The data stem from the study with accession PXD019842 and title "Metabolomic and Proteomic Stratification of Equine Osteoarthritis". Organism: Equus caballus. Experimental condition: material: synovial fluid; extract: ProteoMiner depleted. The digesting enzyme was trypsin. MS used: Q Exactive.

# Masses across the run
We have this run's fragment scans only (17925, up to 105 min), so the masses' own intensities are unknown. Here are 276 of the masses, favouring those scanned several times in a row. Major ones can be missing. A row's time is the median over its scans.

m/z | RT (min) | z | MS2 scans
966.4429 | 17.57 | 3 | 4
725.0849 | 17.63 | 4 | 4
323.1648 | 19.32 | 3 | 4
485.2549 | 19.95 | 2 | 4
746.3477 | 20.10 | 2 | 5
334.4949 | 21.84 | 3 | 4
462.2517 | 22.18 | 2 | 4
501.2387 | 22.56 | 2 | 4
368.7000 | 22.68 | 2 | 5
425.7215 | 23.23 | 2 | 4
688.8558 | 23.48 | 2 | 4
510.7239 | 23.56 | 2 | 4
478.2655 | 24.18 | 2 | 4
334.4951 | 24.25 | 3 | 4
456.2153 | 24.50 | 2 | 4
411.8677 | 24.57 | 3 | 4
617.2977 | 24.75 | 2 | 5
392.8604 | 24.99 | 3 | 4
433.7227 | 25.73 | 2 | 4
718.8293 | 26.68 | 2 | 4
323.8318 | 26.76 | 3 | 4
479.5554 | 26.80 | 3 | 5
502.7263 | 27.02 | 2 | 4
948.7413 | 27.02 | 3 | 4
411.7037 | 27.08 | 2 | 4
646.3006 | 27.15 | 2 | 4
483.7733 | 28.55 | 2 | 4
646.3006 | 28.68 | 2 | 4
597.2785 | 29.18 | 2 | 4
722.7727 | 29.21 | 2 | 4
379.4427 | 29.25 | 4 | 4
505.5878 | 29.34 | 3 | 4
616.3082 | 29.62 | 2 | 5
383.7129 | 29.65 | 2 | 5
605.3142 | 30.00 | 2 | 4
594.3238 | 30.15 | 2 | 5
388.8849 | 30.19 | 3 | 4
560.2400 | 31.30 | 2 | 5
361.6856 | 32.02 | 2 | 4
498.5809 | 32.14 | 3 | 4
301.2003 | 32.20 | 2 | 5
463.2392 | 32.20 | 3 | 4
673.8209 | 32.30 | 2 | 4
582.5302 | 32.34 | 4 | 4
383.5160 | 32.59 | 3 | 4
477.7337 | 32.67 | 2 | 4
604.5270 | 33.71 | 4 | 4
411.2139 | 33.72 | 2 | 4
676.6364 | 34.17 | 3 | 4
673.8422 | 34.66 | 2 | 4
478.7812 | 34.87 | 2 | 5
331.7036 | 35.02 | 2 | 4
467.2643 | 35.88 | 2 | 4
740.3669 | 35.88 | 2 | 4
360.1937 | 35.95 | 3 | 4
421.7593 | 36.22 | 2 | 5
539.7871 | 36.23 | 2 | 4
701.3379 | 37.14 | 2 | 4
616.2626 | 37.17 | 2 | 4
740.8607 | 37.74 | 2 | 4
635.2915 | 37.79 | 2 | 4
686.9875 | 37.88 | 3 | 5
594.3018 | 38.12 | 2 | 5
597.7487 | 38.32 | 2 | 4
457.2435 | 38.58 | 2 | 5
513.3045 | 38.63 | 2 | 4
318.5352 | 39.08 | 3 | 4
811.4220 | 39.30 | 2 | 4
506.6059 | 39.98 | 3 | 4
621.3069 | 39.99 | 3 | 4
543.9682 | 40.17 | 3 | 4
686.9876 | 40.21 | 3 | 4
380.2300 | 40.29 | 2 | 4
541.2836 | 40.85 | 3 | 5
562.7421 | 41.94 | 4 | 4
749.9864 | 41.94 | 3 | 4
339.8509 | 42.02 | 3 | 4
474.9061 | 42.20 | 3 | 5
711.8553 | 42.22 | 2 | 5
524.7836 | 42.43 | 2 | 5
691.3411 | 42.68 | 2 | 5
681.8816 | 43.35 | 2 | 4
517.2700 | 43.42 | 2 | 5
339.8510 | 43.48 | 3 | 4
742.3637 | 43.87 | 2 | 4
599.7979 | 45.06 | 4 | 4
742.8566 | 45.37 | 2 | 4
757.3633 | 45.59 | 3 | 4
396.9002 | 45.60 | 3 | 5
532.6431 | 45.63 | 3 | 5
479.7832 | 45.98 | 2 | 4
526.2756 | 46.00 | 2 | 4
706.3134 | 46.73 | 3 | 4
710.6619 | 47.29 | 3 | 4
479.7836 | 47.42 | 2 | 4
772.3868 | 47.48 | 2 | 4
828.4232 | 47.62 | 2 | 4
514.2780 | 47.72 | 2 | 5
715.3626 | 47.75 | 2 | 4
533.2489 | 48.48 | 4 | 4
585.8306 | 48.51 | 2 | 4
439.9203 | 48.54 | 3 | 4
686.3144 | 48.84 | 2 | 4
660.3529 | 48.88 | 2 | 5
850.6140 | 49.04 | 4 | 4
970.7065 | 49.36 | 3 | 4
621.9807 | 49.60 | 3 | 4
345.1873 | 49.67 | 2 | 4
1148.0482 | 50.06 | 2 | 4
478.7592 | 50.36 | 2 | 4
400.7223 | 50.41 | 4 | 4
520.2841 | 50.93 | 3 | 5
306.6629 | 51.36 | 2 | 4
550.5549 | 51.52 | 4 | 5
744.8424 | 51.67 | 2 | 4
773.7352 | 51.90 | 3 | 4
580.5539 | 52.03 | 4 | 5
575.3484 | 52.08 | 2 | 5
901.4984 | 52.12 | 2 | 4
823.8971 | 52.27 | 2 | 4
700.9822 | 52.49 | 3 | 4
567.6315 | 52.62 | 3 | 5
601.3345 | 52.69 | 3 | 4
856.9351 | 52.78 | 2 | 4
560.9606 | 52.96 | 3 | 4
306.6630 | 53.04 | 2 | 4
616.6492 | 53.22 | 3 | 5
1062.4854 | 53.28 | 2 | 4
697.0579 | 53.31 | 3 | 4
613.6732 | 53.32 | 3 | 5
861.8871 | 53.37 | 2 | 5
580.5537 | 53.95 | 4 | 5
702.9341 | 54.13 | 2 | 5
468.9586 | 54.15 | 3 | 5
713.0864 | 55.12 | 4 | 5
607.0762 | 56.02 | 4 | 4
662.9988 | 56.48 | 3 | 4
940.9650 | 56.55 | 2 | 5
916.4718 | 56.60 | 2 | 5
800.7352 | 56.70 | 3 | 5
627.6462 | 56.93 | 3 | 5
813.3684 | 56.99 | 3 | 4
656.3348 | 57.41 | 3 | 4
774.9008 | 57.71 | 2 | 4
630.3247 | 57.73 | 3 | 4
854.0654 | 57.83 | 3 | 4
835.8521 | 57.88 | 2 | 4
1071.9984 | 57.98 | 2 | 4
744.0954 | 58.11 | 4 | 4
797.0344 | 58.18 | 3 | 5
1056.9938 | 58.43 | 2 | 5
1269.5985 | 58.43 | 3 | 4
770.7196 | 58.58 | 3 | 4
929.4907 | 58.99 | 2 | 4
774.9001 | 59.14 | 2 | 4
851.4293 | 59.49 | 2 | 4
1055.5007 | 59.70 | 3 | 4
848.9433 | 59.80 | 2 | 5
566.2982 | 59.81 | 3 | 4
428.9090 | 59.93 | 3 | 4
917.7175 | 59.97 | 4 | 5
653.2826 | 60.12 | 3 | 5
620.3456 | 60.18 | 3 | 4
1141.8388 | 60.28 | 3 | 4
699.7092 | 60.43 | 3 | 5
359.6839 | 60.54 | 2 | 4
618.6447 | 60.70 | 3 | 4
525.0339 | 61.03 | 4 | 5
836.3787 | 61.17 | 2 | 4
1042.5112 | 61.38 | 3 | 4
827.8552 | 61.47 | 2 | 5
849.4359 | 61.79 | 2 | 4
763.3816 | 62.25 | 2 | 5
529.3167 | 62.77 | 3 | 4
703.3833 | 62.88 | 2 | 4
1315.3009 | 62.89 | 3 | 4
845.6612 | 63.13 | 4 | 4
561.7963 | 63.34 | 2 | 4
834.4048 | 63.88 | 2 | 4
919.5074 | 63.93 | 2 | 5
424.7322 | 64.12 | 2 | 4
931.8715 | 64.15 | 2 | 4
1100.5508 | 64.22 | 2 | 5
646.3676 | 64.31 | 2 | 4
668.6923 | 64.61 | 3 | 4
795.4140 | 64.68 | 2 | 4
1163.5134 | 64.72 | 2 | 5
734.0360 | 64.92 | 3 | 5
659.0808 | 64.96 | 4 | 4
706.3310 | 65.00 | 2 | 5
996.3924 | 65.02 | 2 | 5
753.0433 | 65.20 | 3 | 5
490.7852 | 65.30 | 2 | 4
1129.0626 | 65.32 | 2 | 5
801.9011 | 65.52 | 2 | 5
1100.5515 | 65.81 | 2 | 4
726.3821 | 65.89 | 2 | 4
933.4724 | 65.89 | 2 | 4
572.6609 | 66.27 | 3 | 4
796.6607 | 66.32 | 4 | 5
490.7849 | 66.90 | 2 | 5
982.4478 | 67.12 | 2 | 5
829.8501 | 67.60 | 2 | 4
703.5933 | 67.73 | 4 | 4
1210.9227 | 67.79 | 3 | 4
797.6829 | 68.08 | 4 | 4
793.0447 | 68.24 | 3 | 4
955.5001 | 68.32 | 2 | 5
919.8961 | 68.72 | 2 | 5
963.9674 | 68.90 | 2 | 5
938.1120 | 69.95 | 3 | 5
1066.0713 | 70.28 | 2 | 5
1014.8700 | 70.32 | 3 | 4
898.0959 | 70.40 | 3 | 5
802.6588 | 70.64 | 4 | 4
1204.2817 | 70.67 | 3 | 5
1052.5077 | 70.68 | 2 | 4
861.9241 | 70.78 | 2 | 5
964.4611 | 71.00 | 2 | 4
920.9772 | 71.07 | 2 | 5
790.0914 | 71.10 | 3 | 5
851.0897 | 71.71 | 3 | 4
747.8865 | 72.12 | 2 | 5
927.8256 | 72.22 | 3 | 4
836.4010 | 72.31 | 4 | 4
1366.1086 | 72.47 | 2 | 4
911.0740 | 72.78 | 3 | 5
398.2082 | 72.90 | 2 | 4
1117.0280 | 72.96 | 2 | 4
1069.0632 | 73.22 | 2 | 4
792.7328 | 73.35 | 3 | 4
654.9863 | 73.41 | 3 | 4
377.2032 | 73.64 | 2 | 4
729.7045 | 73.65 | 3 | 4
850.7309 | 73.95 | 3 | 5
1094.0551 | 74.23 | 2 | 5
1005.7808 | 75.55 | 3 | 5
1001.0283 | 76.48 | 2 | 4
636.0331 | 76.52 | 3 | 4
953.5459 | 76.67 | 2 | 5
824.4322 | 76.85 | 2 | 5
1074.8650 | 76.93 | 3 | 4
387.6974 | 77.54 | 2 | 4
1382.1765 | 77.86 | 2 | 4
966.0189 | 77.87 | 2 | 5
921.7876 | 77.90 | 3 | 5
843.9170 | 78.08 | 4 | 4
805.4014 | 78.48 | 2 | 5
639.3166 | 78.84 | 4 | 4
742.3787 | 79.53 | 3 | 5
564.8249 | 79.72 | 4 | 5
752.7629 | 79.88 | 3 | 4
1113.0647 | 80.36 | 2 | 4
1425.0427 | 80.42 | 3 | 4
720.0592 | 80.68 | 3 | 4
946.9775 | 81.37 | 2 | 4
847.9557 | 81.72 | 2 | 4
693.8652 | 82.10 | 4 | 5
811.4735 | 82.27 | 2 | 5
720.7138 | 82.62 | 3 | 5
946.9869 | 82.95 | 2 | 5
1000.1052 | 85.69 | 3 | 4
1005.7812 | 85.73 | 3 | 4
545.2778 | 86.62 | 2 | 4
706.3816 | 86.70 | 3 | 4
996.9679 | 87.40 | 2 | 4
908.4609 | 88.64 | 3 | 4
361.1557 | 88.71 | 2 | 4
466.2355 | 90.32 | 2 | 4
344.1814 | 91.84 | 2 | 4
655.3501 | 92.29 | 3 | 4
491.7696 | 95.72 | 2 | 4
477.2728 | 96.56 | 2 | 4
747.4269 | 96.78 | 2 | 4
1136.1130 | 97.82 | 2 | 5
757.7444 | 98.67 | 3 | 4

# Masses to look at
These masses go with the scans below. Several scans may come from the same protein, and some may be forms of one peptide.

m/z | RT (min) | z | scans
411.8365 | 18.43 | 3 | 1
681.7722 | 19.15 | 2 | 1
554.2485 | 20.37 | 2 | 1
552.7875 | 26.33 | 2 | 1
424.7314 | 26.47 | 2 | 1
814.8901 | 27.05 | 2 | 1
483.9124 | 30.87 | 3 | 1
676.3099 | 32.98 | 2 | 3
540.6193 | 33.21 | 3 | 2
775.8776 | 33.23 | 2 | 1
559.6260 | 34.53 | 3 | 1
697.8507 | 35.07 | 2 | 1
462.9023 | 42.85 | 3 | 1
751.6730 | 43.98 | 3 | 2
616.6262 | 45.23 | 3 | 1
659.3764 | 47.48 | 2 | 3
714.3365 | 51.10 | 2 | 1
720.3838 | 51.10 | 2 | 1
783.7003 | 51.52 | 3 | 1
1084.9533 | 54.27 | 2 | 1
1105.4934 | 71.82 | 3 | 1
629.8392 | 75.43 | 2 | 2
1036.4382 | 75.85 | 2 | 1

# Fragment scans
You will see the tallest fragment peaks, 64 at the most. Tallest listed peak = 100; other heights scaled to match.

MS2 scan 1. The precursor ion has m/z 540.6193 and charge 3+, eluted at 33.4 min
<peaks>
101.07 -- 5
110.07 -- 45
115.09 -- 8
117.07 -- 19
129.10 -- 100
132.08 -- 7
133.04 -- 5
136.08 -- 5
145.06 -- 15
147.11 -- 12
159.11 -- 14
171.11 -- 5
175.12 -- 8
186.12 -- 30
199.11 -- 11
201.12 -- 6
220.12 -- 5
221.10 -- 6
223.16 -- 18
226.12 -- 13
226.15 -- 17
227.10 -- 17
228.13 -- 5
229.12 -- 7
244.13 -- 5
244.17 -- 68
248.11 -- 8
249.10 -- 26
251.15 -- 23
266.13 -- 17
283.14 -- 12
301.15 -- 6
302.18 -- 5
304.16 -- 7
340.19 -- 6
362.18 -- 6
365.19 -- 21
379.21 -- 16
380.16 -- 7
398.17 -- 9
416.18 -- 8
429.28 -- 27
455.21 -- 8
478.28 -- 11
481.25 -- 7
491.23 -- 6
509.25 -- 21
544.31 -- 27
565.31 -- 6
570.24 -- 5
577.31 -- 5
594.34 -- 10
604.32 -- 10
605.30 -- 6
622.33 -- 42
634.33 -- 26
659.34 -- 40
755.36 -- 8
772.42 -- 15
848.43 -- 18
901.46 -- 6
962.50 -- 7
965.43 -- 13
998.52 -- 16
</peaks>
Interpreted peaks: 101.07 Q immonium; 110.07 H immonium; 117.07 a2; 129.10 y1-H2O; 145.06 b2; 147.11 y1; 186.12 GK internal; 199.11 PE-CO internal; 201.12 LD-CO internal; 223.16 HL-CO internal; 226.12 b3-H2O; 226.15 y2-H2O; 227.10 PE internal; 228.13 VQ internal; 229.12 LD internal; 244.13 b3; 244.17 y2; 251.15 HL internal; 266.13 QH internal; 301.15 DGK internal; 340.19 LPE internal; 365.19 VQH internal; 379.21 QHL internal; 416.18 DDGK internal; 429.28 y4; 455.21 PELD internal; 478.28 VQHL internal; 481.25 a5; 491.23 b5-H2O; 509.25 b5; 544.31 y5; 570.24 PELDD internal; 594.34 a6; 604.32 b6-H2O; 605.30 b6-NH3; 622.33 b6; 659.34 y6; 772.42 y7; 848.43 b8; 901.46 y8; 998.52 y9
Best hit: GSVQHLPELDDGKPK
Confidence: 0.99
Also possible: nothing close
Source protein: Fetuin B (FETUB, F6RRV1)

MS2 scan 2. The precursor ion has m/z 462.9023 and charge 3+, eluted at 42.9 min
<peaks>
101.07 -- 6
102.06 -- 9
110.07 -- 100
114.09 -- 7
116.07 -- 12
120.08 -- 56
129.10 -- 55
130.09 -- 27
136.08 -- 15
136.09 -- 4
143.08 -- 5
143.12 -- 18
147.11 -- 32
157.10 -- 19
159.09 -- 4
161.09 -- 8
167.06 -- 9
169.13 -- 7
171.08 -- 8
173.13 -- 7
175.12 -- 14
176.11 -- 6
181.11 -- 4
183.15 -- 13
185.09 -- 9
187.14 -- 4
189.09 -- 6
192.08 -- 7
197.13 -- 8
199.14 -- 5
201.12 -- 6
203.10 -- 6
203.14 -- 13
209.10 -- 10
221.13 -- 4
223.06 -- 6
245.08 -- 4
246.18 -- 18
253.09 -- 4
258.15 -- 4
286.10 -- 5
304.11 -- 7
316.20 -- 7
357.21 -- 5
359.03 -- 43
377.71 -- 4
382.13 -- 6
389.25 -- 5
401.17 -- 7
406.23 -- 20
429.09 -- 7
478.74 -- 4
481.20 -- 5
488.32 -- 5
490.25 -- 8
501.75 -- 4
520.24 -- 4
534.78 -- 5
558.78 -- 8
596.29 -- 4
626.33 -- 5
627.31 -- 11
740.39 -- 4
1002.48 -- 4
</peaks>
Interpreted peaks: 102.06 E immonium; 110.07 H immonium; 120.08 F immonium; 129.10 y1-H2O; 130.09 y1-NH3; 147.11 y1; 169.13 a2; 197.13 b2; 246.18 y2; 286.10 STD-H2O internal; 304.11 STD internal; 357.21 y3-H2O; 382.13 HN[Deamidated]E internal; 401.17 PSTD internal; 481.20 HN[Deamidated]EV internal; 490.25 y4; 501.75 y8 2+; 627.31 y5; 740.39 y6; 1002.48 y8
Best hit: VPSTDFLHN[Deamidated]EVK
Confidence: 0.98
Also possible: nothing close
Source protein: SMB domain-containing protein (F6VTD3)

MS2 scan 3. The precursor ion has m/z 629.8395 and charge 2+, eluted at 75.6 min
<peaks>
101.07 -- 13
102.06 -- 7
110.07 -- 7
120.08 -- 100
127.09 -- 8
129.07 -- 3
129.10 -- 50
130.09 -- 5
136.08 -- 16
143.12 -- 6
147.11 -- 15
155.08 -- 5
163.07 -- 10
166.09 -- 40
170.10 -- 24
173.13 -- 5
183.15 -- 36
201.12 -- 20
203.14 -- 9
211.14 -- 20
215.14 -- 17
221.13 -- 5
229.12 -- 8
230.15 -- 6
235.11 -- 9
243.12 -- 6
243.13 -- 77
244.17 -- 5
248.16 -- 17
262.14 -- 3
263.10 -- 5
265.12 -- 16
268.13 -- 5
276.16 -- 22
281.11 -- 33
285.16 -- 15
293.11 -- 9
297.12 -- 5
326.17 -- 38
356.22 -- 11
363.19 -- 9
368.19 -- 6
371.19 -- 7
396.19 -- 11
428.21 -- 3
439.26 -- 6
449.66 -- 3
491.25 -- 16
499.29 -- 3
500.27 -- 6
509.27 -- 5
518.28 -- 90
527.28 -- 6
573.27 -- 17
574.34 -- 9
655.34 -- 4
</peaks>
Interpreted peaks: 101.07 Q immonium; 102.06 E immonium; 120.08 F immonium; 166.09 y1; 215.14 a2; 243.13 b2; 263.10 y2-H2O; 281.11 y2; 285.16 QGV internal; 326.17 PLD internal; 371.19 b3; 428.21 b4; 439.26 LPLD internal; 491.25 y4; 499.29 a5; 509.27 b5-H2O; 527.28 b5; 655.34 b6
Best hit: LEQGVQLPLDF
Confidence: 0.99
Also possible: nothing close
Source protein: BPI fold containing family A member 2 (BPIFA2, F7DU87)

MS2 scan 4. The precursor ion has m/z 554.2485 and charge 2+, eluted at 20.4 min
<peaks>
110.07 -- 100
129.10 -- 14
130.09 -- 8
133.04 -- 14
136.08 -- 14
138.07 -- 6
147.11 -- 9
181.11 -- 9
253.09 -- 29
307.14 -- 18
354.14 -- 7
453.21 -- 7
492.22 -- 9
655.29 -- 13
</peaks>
Interpreted peaks: 110.07 H immonium; 129.10 y1-H2O; 130.09 y1-NH3; 133.04 C(cam) immonium; 136.08 Y immonium; 147.11 y1; 253.09 b2; 307.14 y2; 354.14 b3; 453.21 b4; 492.22 y4; 655.29 y5
Best hit: HDTVYGQC[Carbamidomethyl]K
Confidence: 0.99
Also possible: nothing close
Source protein: Fetuin B (FETUB, F6RRV1)

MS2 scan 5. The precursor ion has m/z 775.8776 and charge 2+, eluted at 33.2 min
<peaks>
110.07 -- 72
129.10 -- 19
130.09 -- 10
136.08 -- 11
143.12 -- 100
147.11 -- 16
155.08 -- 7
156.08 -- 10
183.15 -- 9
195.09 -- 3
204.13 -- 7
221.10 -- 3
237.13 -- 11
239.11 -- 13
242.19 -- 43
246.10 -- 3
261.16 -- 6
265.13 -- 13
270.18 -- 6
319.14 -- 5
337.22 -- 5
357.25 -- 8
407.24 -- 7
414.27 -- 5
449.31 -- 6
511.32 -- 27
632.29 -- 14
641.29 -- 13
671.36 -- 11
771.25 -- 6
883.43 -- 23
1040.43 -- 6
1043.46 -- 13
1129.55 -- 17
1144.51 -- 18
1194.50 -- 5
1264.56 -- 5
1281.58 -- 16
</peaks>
Interpreted peaks: 110.07 H immonium; 129.10 y1-H2O; 130.09 y1-NH3; 143.12 a1; 147.11 y1; 155.08 PG internal; 221.10 HT-H2O internal; 237.13 VH internal; 239.11 HT internal; 242.19 a2; 270.18 b2; 357.25 y3; 407.24 b3; 414.27 y4; 511.32 y5; 632.29 y11-H2O 2+; 641.29 y11 2+; 671.36 y6; 883.43 y8; 1040.43 b8; 1043.46 y9; 1144.51 y10; 1194.50 b10; 1281.58 y11
Best hit: [Carbamidomethyl]-IVHTC[Carbamidomethyl]PDC[Carbamidomethyl]PGPIK
Confidence: 0.65
Also possible: nothing close
Source protein: Fetuin B (FETUB, F6RRV1), if the peptide is right

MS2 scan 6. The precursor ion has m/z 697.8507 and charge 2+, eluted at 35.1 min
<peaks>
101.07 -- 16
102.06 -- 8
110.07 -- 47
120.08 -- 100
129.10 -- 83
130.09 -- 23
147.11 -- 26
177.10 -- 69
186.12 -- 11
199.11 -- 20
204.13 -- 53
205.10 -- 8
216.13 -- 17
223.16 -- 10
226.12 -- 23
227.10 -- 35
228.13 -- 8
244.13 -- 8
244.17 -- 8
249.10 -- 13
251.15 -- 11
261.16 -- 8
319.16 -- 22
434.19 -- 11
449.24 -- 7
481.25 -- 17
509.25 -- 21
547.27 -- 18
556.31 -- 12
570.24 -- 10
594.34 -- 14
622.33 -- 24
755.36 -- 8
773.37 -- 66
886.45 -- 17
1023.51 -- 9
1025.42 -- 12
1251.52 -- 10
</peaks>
Relative to scan 1, this peptide measures about 225.15 Da lighter. Recurring here: scan 1's b3, b5, b6 and y1. Moved by the same mass: scan 1's y4 to 204.13 (y2 here), y5 to 319.16 (y3 here), y6 to 434.19 (y4 here), y7 to 547.27 (y5 here), y9 to 773.37 (y7 here).
Interpreted peaks: 101.07 Q immonium; 102.06 E immonium; 110.07 H immonium; 129.10 y1-H2O; 130.09 y1-NH3; 147.11 y1; 186.12 y2-H2O; 199.11 PE-CO internal; 204.13 y2; 216.13 a3; 223.16 HL-CO internal; 226.12 b3-H2O; 227.10 PE internal; 228.13 VQ internal; 244.13 b3; 251.15 HL internal; 319.16 y3; 434.19 y4; 481.25 a5; 509.25 b5; 547.27 y5; 570.24 PELDD internal; 594.34 a6; 622.33 b6; 755.36 y7-H2O; 773.37 y7; 886.45 y8; 1023.51 y9
Best hit: GSVQHLPELDDGK
Confidence: 0.99
Also possible: nothing close
Source protein: Fetuin B (FETUB, F6RRV1)

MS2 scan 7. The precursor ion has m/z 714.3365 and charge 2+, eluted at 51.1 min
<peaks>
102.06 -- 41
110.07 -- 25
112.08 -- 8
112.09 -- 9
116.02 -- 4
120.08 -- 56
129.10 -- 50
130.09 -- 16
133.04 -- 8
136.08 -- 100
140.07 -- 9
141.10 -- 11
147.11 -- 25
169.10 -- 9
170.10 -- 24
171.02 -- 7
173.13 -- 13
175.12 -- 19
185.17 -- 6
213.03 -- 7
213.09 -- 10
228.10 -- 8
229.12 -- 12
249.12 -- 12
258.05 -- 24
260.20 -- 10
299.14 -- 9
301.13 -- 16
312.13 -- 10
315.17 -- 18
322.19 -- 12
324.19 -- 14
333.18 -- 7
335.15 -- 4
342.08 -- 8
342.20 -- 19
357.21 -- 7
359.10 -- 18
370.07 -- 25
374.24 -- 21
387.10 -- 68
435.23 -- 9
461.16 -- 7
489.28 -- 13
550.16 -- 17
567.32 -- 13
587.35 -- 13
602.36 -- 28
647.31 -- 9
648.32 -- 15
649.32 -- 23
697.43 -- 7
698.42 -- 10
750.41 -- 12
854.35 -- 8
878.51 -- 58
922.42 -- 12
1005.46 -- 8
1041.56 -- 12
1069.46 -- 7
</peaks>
Interpreted peaks: 102.06 E immonium; 112.09 R-NH3 immonium; 129.10 y1-H2O; 130.09 y1-NH3; 133.04 a1; 136.08 Y immonium; 147.11 y1; 258.05 b2; 315.17 y3-H2O; 333.18 y3; 359.10 a3; 370.07 b3-NH3; 387.10 b3; 489.28 y4; 550.16 b4; 602.36 y5; 697.43 y6-H2O; 698.42 y6-NH3; 878.51 y7; 1041.56 y8
Best hit: C[Carbamidomethyl]N[Ammonia-loss]EYYLLRGEK
Confidence: 0.75
Also possible: nothing close
Source protein: Coagulation factor XIII B chain (F13B, A0A9L0S2P1), if the peptide is right

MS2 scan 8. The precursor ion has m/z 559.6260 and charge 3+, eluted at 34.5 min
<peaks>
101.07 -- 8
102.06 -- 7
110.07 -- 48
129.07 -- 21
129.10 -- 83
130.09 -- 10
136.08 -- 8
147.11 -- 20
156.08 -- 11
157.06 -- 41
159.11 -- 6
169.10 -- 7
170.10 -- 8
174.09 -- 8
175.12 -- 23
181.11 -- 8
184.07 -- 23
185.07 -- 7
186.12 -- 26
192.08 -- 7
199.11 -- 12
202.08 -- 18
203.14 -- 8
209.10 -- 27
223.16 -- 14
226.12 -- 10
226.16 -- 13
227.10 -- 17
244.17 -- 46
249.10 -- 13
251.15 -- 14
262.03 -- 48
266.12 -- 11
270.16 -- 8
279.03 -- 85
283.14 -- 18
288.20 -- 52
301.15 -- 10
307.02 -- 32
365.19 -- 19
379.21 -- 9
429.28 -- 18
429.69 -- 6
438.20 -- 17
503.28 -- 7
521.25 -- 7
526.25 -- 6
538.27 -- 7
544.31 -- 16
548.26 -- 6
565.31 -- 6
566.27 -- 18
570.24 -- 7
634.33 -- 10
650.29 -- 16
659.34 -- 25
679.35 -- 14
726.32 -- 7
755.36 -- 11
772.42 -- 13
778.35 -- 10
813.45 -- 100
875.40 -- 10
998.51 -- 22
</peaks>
Compared with scan 1, this peptide measures about 57.02 Da heavier. Shared peaks include that scan's y1, y2, y4, y5, y6, y7 and y9. Moved by the same mass: that scan's b2 to 202.08, b3 to 301.15, b5 to 566.27, b6 to 679.35.
Interpreted peaks: 101.07 Q immonium; 102.06 E immonium; 110.07 H immonium; 129.10 y1-H2O; 130.09 y1-NH3; 147.11 y1; 174.09 a2; 184.07 b2-H2O; 202.08 b2; 226.16 y2-H2O; 244.17 y2; 283.14 b3-H2O; 301.15 b3; 365.19 VQH internal; 379.21 QHL internal; 429.28 y4; 538.27 a5; 544.31 y5; 548.26 b5-H2O; 566.27 b5; 570.24 PELDD internal; 659.34 y6; 679.35 b6; 772.42 y7; 998.51 y9
Best hit: [Carbamidomethyl]-GSVQHLPELDDGKPK
Confidence: 0.70
Also possible: nothing close
Source protein: Fetuin B (FETUB, F6RRV1), if the peptide is right

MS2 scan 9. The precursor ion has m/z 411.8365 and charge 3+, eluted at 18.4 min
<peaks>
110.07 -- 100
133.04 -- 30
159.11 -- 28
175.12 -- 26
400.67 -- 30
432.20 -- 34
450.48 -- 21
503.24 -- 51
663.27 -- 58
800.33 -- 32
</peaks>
Interpreted peaks: 110.07 H immonium; 133.04 C(cam) immonium; 159.11 a2; 175.12 y1; 400.67 y6 2+; 432.20 y3; 503.24 y4; 663.27 y5; 800.33 y6
Best hit: VSSC[Carbamidomethyl]HC[Carbamidomethyl]APC[Carbamidomethyl]R
Confidence: 0.99
Also possible: nothing close
Source protein: Complement component C8 beta chain (C8B, A0A3Q2LBD1)

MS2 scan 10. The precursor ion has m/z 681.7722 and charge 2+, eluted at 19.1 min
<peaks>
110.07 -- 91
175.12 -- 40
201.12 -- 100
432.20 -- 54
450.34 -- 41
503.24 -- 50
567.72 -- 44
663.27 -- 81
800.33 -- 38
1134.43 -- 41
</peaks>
Against scan 9, this peptide measures about 129.04 Da heavier. Recurring here: scan 9's y1, y3, y4, y5 and y6.
Interpreted peaks: 110.07 H immonium; 175.12 y1; 201.12 a2; 432.20 y3; 503.24 y4; 567.72 y9 2+; 663.27 y5; 800.33 y6; 1134.43 y9
Best hit: EVSSC[Carbamidomethyl]HC[Carbamidomethyl]APC[Carbamidomethyl]R
Confidence: 0.99
Also possible: nothing close
Source protein: Complement component C8 beta chain (C8B, A0A3Q2LBD1)

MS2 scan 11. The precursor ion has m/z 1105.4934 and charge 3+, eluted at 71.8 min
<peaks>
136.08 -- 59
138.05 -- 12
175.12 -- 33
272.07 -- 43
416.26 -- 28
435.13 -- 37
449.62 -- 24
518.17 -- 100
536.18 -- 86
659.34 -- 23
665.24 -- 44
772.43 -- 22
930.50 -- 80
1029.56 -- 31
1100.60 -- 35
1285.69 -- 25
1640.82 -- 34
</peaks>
Interpreted peaks: 136.08 Y immonium; 175.12 y1; 272.07 b2; 416.26 y3; 435.13 b3; 518.17 b4-H2O; 536.18 b4; 659.34 y5; 665.24 b5-H2O; 772.43 y6; 930.50 y8; 1029.56 y9; 1100.60 y10; 1285.69 y12; 1640.82 y15
Best hit: C[Carbamidomethyl]Q[Ammonia-loss]YTFSVASPSESSC[Carbamidomethyl]PEEGQAVSAIQDLQR
Confidence: 0.40
Also possible: nothing close
Source protein: Myocilin (MYOC, F6QKR7), if the peptide is right

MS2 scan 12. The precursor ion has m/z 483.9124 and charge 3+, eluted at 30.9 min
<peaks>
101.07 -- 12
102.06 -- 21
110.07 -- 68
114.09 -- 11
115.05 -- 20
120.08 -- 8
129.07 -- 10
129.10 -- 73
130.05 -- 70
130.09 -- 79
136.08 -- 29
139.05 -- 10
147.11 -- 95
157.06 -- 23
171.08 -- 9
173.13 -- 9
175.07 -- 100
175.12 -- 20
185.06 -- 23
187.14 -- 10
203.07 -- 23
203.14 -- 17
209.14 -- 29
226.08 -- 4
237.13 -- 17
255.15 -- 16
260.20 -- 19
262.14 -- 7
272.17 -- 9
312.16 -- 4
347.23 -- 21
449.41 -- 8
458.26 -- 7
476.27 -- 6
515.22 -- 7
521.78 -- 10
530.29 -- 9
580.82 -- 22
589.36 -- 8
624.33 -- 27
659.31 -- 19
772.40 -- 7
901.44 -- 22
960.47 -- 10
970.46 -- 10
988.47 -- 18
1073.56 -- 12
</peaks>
Interpreted peaks: 101.07 Q immonium; 102.06 E immonium; 129.10 y1-H2O; 130.09 y1-NH3; 147.11 y1; 175.07 a2; 185.06 b2-H2O; 203.07 b2; 260.20 y2; 347.23 y3; 458.26 y4-H2O; 476.27 y4; 521.78 y9-NH3 2+; 530.29 y9 2+; 580.82 y10 2+; 589.36 y5; 624.33 y11 2+
Best hit: DSSTQRADLESIK
Confidence: 0.99
Also possible: nothing close
Source protein: Myocilin (MYOC, F6QKR7)

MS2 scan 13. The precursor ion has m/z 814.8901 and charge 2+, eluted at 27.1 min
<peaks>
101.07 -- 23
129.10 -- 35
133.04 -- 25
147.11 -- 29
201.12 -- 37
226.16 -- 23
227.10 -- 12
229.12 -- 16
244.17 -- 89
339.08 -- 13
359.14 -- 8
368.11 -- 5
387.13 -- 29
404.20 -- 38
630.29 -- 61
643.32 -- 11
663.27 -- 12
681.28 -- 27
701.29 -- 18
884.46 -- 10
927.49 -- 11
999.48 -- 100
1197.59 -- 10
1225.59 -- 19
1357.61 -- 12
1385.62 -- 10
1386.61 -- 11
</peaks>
Interpreted peaks: 101.07 Q immonium; 129.10 y1-H2O; 133.04 C(cam) immonium; 147.11 y1; 201.12 a2; 226.16 y2-H2O; 227.10 PE internal; 229.12 b2; 244.17 y2; 387.13 PEC[Carbamidomethyl] internal; 404.20 y3; 630.29 y5; 884.46 b8; 999.48 b9; 1197.59 a11; 1225.59 b11; 1357.61 a12; 1385.62 b12; 1386.61 b12 isotope
Best hit: DLQTAQRADPEC[Carbamidomethyl]PK
Confidence: 0.90
Also possible: nothing close
Source protein: Complement C3 (C3, A0A9L0RG95)

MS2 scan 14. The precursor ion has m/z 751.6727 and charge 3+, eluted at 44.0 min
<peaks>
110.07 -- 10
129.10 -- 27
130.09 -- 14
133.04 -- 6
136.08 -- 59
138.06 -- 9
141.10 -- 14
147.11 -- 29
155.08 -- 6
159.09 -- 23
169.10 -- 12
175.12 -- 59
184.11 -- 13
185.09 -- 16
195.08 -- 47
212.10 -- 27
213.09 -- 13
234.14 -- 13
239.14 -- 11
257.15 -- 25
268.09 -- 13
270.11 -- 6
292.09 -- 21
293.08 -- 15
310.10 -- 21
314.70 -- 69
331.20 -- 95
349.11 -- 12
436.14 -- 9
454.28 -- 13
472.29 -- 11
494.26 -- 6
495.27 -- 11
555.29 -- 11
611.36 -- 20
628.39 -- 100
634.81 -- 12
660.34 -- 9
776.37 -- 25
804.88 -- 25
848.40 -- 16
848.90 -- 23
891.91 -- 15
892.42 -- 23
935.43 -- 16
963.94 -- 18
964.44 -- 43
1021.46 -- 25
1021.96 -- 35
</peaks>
Interpreted peaks: 133.04 C(cam) immonium; 136.08 Y immonium; 155.08 GP internal; 159.09 W immonium; 175.12 y1; 184.11 a2; 185.09 PD-CO internal; 195.08 b2-NH3; 212.10 b2; 213.09 PD internal; 270.11 PDG internal; 310.10 b3-NH3; 314.70 y5 2+; 454.28 PTVR internal; 611.36 y5-NH3; 628.39 y5; 634.81 y10 2+; 776.37 y12 2+; 804.88 y13 2+; 848.40 y14 2+; 848.90 y14 2+ isotope; 891.91 y15 2+; 892.42 y15 2+ isotope; 935.43 y16 2+; 963.94 y17 2+; 1021.46 y18 2+; 1021.96 y18 2+ isotope
Best hit: NPDGSSSGPWC[Carbamidomethyl]YTTDPTVRR
Confidence: 0.99
Also possible: nothing close
Source protein: Prothrombin (F2, F7BFJ1)

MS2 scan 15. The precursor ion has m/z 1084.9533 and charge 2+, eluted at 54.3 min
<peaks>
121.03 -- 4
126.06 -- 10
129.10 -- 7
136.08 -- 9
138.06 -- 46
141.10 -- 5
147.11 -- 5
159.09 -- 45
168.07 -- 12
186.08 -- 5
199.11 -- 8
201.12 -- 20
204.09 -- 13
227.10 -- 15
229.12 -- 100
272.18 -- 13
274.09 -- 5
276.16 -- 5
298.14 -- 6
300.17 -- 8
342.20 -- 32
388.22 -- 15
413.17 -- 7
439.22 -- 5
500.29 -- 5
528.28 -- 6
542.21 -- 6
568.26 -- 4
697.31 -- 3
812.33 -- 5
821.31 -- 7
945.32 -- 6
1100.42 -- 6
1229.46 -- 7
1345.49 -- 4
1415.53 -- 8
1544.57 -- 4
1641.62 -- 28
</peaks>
Interpreted peaks: 129.10 y1-H2O; 136.08 Y immonium; 147.11 y1; 159.09 W immonium; 199.11 PE-CO internal; 201.12 a2; 227.10 PE internal; 229.12 b2; 272.18 LW-CO internal; 276.16 y2; 298.14 PEA internal; 300.17 LW internal; 342.20 b3; 413.17 PEAD internal; 439.22 y3; 500.29 a4; 528.28 b4; 542.21 PEADE internal; 568.26 y4; 697.31 y5; 812.33 y6; 821.31 y13 2+; 1100.42 y8; 1229.46 y9; 1415.53 y11; 1544.57 y12; 1641.62 y13
Best hit: VELWPEADEC[Carbamidomethyl]QDEEYEK
Confidence: 0.99
Also possible: nothing close
Source protein: Complement C3 (C3, A0A9L0RG95)

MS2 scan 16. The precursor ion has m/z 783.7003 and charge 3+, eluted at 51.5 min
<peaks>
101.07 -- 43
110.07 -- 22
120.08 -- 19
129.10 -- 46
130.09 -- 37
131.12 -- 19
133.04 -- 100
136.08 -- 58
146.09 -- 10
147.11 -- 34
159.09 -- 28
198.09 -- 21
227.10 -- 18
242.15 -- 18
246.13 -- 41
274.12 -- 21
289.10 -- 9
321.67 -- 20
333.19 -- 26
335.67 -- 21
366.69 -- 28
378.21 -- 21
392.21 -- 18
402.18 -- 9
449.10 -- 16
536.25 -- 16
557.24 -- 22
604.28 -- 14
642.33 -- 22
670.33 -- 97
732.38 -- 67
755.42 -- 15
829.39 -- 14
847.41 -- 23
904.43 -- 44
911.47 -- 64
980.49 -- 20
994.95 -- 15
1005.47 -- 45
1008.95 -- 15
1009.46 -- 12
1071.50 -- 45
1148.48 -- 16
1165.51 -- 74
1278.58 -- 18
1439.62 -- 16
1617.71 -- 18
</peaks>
Interpreted peaks: 101.07 Q immonium; 129.10 y1-H2O; 130.09 y1-NH3; 133.04 C(cam) immonium; 147.11 y1; 159.09 W immonium; 242.15 LQ internal; 246.13 C[Carbamidomethyl]I-CO internal; 274.12 C[Carbamidomethyl]I internal; 289.10 QC[Carbamidomethyl] internal; 333.19 y2; 335.67 b6 2+; 366.69 y6 2+; 392.21 b7 2+; 402.18 LQC[Carbamidomethyl] internal; 536.25 b9 2+; 557.24 b5; 642.33 a6; 670.33 b6; 732.38 y6; 829.39 y7-H2O; 847.41 y7; 904.43 y8; 911.47 b8; 1005.47 y9; 1008.95 b18 2+; 1071.50 b9; 1148.48 y10-NH3; 1165.51 y10; 1278.58 y11; 1617.71 b14
Best hit: DNRGNLLQC[Carbamidomethyl]IC[Carbamidomethyl]TGN[Deamidated]GRGEWK
Confidence: 0.99
Also possible: nothing close
Source protein: Fibronectin (FN1, Q28377)

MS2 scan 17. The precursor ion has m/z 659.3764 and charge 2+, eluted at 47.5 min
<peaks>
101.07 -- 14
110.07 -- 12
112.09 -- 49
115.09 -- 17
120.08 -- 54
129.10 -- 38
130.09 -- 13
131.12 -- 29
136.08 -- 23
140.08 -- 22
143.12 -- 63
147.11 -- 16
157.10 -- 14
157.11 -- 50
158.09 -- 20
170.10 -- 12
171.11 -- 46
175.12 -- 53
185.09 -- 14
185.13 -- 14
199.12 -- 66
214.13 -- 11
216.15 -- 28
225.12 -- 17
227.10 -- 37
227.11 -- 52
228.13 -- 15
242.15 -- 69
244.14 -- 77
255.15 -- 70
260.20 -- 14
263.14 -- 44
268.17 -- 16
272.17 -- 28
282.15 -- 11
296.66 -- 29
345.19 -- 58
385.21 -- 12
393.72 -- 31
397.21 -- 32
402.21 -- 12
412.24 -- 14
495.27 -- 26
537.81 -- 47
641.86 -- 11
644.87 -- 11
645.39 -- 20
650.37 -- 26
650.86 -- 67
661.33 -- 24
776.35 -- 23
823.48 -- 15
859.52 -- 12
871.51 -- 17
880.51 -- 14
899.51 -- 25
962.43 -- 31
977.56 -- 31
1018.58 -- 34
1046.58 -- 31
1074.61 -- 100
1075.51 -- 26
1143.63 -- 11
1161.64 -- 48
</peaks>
Interpreted peaks: 112.09 R-NH3 immonium; 120.08 F immonium; 157.10 SP-CO internal; 157.11 y1-H2O; 158.09 y1-NH3; 175.12 y1; 185.09 SP internal; 216.15 a2; 227.11 b2-NH3; 244.14 b2; 255.15 y2-NH3; 272.17 y2; 282.15 SPP internal; 296.66 b6 2+; 345.19 b7 2+; 393.72 b8 2+; 402.21 y3-NH3; 412.24 y7 2+; 495.27 b5; 537.81 y10 2+; 650.37 p-H2O 2+; 650.86 p-NH3 2+; 823.48 y7; 871.51 a9; 880.51 y8; 899.51 b9; 977.56 y9; 1018.58 a10; 1046.58 b10; 1074.61 y10; 1143.63 b11; 1161.64 y11
Best hit: RSPPGPPPLFPR
Confidence: 0.99
Also possible: nothing close
Source protein: Fetuin B (FETUB, F6RRV1)

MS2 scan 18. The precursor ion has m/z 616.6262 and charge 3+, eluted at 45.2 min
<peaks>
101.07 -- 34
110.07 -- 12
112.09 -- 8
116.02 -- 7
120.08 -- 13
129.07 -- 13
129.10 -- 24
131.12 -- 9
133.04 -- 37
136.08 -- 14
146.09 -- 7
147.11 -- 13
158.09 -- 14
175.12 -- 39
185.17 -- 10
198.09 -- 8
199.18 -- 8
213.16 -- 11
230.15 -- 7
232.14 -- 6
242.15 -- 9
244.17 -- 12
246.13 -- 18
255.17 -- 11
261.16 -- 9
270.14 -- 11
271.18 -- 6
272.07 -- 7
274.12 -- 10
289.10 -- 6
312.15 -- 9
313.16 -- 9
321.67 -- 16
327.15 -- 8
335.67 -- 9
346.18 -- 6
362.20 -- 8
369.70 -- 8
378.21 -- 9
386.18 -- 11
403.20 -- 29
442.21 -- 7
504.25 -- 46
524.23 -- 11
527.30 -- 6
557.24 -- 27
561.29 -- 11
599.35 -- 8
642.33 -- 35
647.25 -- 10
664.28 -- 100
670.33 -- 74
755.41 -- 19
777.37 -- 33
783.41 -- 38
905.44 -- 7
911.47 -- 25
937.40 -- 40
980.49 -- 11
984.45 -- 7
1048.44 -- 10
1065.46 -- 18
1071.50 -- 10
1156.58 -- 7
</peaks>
Compared with scan 16, the neutral mass is about 501.22 Da lighter. The peaks in common include scan 16's b5, b6, b6 2+, b8 and b9. Shifted by that mass: that scan's y7 to 346.18 (y3 here), y8 to 403.20 (y4 here), y9 to 504.25 (y5 here), y10 to 664.28 (y6 here), y11 to 777.37 (y7 here).
Interpreted peaks: 101.07 Q immonium; 112.09 R-NH3 immonium; 133.04 C(cam) immonium; 158.09 y1-NH3; 175.12 y1; 232.14 y2; 242.15 LQ internal; 246.13 C[Carbamidomethyl]I-CO internal; 274.12 C[Carbamidomethyl]I internal; 289.10 QC[Carbamidomethyl] internal; 327.15 b6-NH3 2+; 335.67 b6 2+; 346.18 y3; 386.18 b3; 403.20 y4; 442.21 NRGN internal; 504.25 y5; 524.23 y9-H2O 2+; 557.24 b5; 642.33 a6; 647.25 y6-NH3; 664.28 y6; 670.33 b6; 755.41 a7; 777.37 y7; 783.41 b7; 911.47 b8; 937.40 y8; 1048.44 y9-NH3; 1065.46 y9; 1071.50 b9
Best hit: DNRGNLLQC[Carbamidomethyl]IC[Carbamidomethyl]TGNGR
Confidence: 0.99
Also possible: nothing close
Source protein: Fibronectin (FN1, Q28377)

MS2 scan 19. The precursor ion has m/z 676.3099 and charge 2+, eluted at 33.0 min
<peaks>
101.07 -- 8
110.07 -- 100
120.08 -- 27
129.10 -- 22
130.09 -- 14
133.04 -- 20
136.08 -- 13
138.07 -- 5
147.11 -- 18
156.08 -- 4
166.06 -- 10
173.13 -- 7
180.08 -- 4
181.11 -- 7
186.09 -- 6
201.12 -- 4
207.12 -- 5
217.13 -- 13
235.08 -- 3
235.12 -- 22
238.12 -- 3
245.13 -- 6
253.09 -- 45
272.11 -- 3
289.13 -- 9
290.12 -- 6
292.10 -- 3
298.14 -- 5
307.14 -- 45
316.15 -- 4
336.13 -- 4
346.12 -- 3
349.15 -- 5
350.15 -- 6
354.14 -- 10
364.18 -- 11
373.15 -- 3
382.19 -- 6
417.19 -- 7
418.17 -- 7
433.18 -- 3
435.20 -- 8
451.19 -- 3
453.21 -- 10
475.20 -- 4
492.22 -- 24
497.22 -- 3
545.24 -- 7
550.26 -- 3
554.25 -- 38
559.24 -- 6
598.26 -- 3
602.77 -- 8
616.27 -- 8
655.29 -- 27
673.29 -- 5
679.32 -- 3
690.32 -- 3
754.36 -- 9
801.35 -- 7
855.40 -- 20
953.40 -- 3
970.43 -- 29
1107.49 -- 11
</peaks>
Relative to scan 4, the neutral mass is about 244.12 Da heavier. The peaks in common include scan 4's y1, y2, y4 and y5. Moved by the same mass: that scan's b2 to 497.22 (b4 here), b3 to 598.26 (b5 here).
Interpreted peaks: 101.07 Q immonium; 110.07 H immonium; 120.08 F immonium; 129.10 y1-H2O; 130.09 y1-NH3; 133.04 C(cam) immonium; 136.08 Y immonium; 147.11 y1; 173.13 TV-CO internal; 186.09 GQ internal; 201.12 TV internal; 207.12 PH-CO internal; 217.13 a2; 235.12 PH internal; 245.13 b2; 253.09 HD internal; 289.13 y2-H2O; 290.12 y2-NH3; 298.14 DTV-H2O internal; 307.14 y2; 316.15 DTV internal; 336.13 HDT-H2O internal; 346.12 GQC[Carbamidomethyl] internal; 349.15 YGQ internal; 350.15 PHD internal; 354.14 HDT internal; 364.18 b3-H2O; 382.19 b3; 417.19 y3-H2O; 418.17 y3-NH3; 435.20 y3; 451.19 PHDT internal; 453.21 HDTV internal; 475.20 y4-NH3; 492.22 y4; 497.22 b4; 545.24 y9-H2O 2+; 550.26 PHDTV internal; 554.25 y9 2+; 598.26 b5; 602.77 y10 2+; 655.29 y5; 679.32 b6-H2O; 754.36 y6; 855.40 y7; 953.40 y8-NH3; 970.43 y8; 1107.49 y9
Best hit: FPHDTVYGQC[Carbamidomethyl]K
Confidence: 0.99
Also possible: nothing close
Source protein: Fetuin B (FETUB, F6RRV1)

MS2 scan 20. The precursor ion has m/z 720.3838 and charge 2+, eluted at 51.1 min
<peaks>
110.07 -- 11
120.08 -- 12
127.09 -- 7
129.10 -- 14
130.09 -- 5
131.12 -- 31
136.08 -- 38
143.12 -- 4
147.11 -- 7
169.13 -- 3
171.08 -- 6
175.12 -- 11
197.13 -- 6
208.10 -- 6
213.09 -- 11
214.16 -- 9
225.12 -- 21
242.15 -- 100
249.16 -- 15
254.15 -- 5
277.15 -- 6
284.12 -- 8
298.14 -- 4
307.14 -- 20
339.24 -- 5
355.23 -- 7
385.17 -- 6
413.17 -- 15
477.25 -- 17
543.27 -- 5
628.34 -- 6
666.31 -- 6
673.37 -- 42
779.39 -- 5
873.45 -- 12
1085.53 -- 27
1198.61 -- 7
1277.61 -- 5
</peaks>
Interpreted peaks: 129.10 y1-H2O; 130.09 y1-NH3; 147.11 y1; 169.13 PV-CO internal; 197.13 PV internal; 213.09 PD internal; 214.16 a2; 225.12 b2-NH3; 242.15 b2; 254.15 PVG internal; 284.12 PDA internal; 298.14 AEP internal; 307.14 y2; 355.23 b3; 413.17 PDAE internal; 477.25 y4; 543.27 y10 2+; 673.37 y6; 873.45 y8; 1085.53 y10; 1198.61 y11
Best hit: LQLPDAEPVGIC[Carbamidomethyl]K
Confidence: 0.99
Also possible: nothing close
Source protein: Fetuin B (FETUB, F6RRV1)

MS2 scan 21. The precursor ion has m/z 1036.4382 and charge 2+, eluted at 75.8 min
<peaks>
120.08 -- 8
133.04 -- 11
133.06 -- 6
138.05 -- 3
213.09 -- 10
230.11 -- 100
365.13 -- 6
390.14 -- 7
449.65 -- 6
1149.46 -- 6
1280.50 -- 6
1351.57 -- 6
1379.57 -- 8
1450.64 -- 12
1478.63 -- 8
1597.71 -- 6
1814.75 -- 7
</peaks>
Interpreted peaks: nothing assigned
Best hit: no confident match

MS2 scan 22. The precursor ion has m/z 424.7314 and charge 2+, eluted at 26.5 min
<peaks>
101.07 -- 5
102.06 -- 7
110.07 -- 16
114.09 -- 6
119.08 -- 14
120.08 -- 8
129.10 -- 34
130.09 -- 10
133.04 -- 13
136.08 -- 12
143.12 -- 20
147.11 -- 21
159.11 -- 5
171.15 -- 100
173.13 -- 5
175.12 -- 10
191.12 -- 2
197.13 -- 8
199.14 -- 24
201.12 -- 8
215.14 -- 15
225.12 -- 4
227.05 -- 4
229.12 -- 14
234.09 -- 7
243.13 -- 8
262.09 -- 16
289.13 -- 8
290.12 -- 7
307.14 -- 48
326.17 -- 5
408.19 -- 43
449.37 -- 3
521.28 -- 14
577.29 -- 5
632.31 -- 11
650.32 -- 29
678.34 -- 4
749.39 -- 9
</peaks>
Interpreted peaks: 102.06 E immonium; 129.10 y1-H2O; 130.09 y1-NH3; 133.04 C(cam) immonium; 147.11 y1; 171.15 a2; 197.13 IT-H2O internal; 199.14 b2; 201.12 VE-CO internal; 215.14 IT internal; 225.12 EI-H2O internal; 229.12 VE internal; 234.09 TC[Carbamidomethyl]-CO internal; 243.13 EI internal; 262.09 TC[Carbamidomethyl] internal; 289.13 y2-H2O; 290.12 y2-NH3; 307.14 y2; 408.19 y3; 521.28 y4; 632.31 y5-H2O; 650.32 y5; 749.39 y6
Best hit: VVEITC[Carbamidomethyl]K
Confidence: 0.99
Also possible: nothing close
Source protein: Complement C1s subcomponent (C1S, A0A9L0SXE9)

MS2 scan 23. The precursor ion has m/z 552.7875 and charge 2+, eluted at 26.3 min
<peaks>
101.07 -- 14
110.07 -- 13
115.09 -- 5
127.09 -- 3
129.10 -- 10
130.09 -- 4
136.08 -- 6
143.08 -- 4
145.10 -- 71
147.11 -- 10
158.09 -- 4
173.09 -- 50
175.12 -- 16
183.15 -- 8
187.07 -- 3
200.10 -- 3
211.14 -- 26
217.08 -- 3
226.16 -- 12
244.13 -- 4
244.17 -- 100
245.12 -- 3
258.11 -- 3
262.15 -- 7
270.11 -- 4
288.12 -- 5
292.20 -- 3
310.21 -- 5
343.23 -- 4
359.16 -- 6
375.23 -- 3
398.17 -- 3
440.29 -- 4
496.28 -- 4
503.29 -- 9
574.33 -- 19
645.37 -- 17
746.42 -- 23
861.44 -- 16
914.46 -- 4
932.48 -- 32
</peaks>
Interpreted peaks: 101.07 Q immonium; 115.09 AA-CO internal; 143.08 AA internal; 145.10 a2; 158.09 y1-NH3; 173.09 b2; 175.12 y1; 187.07 AD internal; 200.10 AQ internal; 217.08 DT internal; 244.13 b3; 245.12 y2-NH3; 258.11 AAD internal; 262.15 y2; 270.11 ADT-H2O internal; 288.12 ADT internal; 359.16 b4; 375.23 y3; 503.29 y4; 574.33 y5; 645.37 y6; 746.42 y7; 861.44 y8; 914.46 y9-H2O; 932.48 y9
Best hit: TAADTAAQISR
Confidence: 0.99
Also possible: nothing close
Source protein: Ig-like domain-containing protein (A0A3Q2HJE2)

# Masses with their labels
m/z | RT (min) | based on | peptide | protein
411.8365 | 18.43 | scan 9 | VSSC[Carbamidomethyl]HC[Carbamidomethyl]APC[Carbamidomethyl]R | C8B
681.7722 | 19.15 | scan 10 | EVSSC[Carbamidomethyl]HC[Carbamidomethyl]APC[Carbamidomethyl]R | C8B
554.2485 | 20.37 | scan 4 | HDTVYGQC[Carbamidomethyl]K | FETUB
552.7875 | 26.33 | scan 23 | TAADTAAQISR | Ig-like domain-containing protein (A0A3Q2HJE2)
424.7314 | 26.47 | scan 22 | VVEITC[Carbamidomethyl]K | C1S
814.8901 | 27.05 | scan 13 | DLQTAQRADPEC[Carbamidomethyl]PK | Complement C3 (A0A9L0RG95)
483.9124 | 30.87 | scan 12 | DSSTQRADLESIK | MYOC
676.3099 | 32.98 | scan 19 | FPHDTVYGQC[Carbamidomethyl]K | FETUB
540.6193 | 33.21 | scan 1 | GSVQHLPELDDGKPK | FETUB
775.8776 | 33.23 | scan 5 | [Carbamidomethyl]-IVHTC[Carbamidomethyl]PDC[Carbamidomethyl]PGPIK (uncertain) | FETUB, if the peptide is right
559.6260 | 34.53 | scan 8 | [Carbamidomethyl]-GSVQHLPELDDGKPK (uncertain) | FETUB, if the peptide is right
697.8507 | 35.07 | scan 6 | GSVQHLPELDDGK | FETUB
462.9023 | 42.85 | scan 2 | VPSTDFLHN[Deamidated]EVK | SMB domain-containing protein (F6VTD3)
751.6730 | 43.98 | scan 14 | NPDGSSSGPWC[Carbamidomethyl]YTTDPTVRR | Prothrombin (F7BFJ1)
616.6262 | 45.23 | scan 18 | DNRGNLLQC[Carbamidomethyl]IC[Carbamidomethyl]TGNGR | FN1
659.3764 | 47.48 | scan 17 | RSPPGPPPLFPR | FETUB
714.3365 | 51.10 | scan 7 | C[Carbamidomethyl]N[Ammonia-loss]EYYLLRGEK (uncertain) | F13B, if the peptide is right
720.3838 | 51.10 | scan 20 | LQLPDAEPVGIC[Carbamidomethyl]K | FETUB
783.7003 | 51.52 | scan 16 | DNRGNLLQC[Carbamidomethyl]IC[Carbamidomethyl]TGN[Deamidated]GRGEWK | FN1
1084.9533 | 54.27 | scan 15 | VELWPEADEC[Carbamidomethyl]QDEEYEK | Complement C3 (A0A9L0RG95)
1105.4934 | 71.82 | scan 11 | C[Carbamidomethyl]Q[Ammonia-loss]YTFSVASPSESSC[Carbamidomethyl]PEEGQAVSAIQDLQR (only a guess) | MYOC, if the peptide is right
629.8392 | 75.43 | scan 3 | LEQGVQLPLDF | BPIFA2
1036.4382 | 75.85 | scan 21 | unknown | -

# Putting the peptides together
- Scans 1, 4, 6, 17, 19 and 20: 6 peptides of Fetuin B (FETUB, F6RRV1). These scans cover residues 28-39, 113-123, 232-244 and 288-302 of its 371 residues. Scans 5 and 8 may belong here too.
- Scans 9 and 10: 2 peptides of Complement component C8 beta chain (C8B, A0A3Q2LBD1). These scans cover residues 499-509 of its 590 residues.
- Scans 13 and 15: 2 peptides of Complement C3 (C3, A0A9L0RG95). These scans cover residues 723-736 and 1701-1717 of its 1736 residues.
- Scans 16 and 18: 2 peptides of Fibronectin (FN1, Q28377). These scans cover residues 250-269 of its 2477 residues.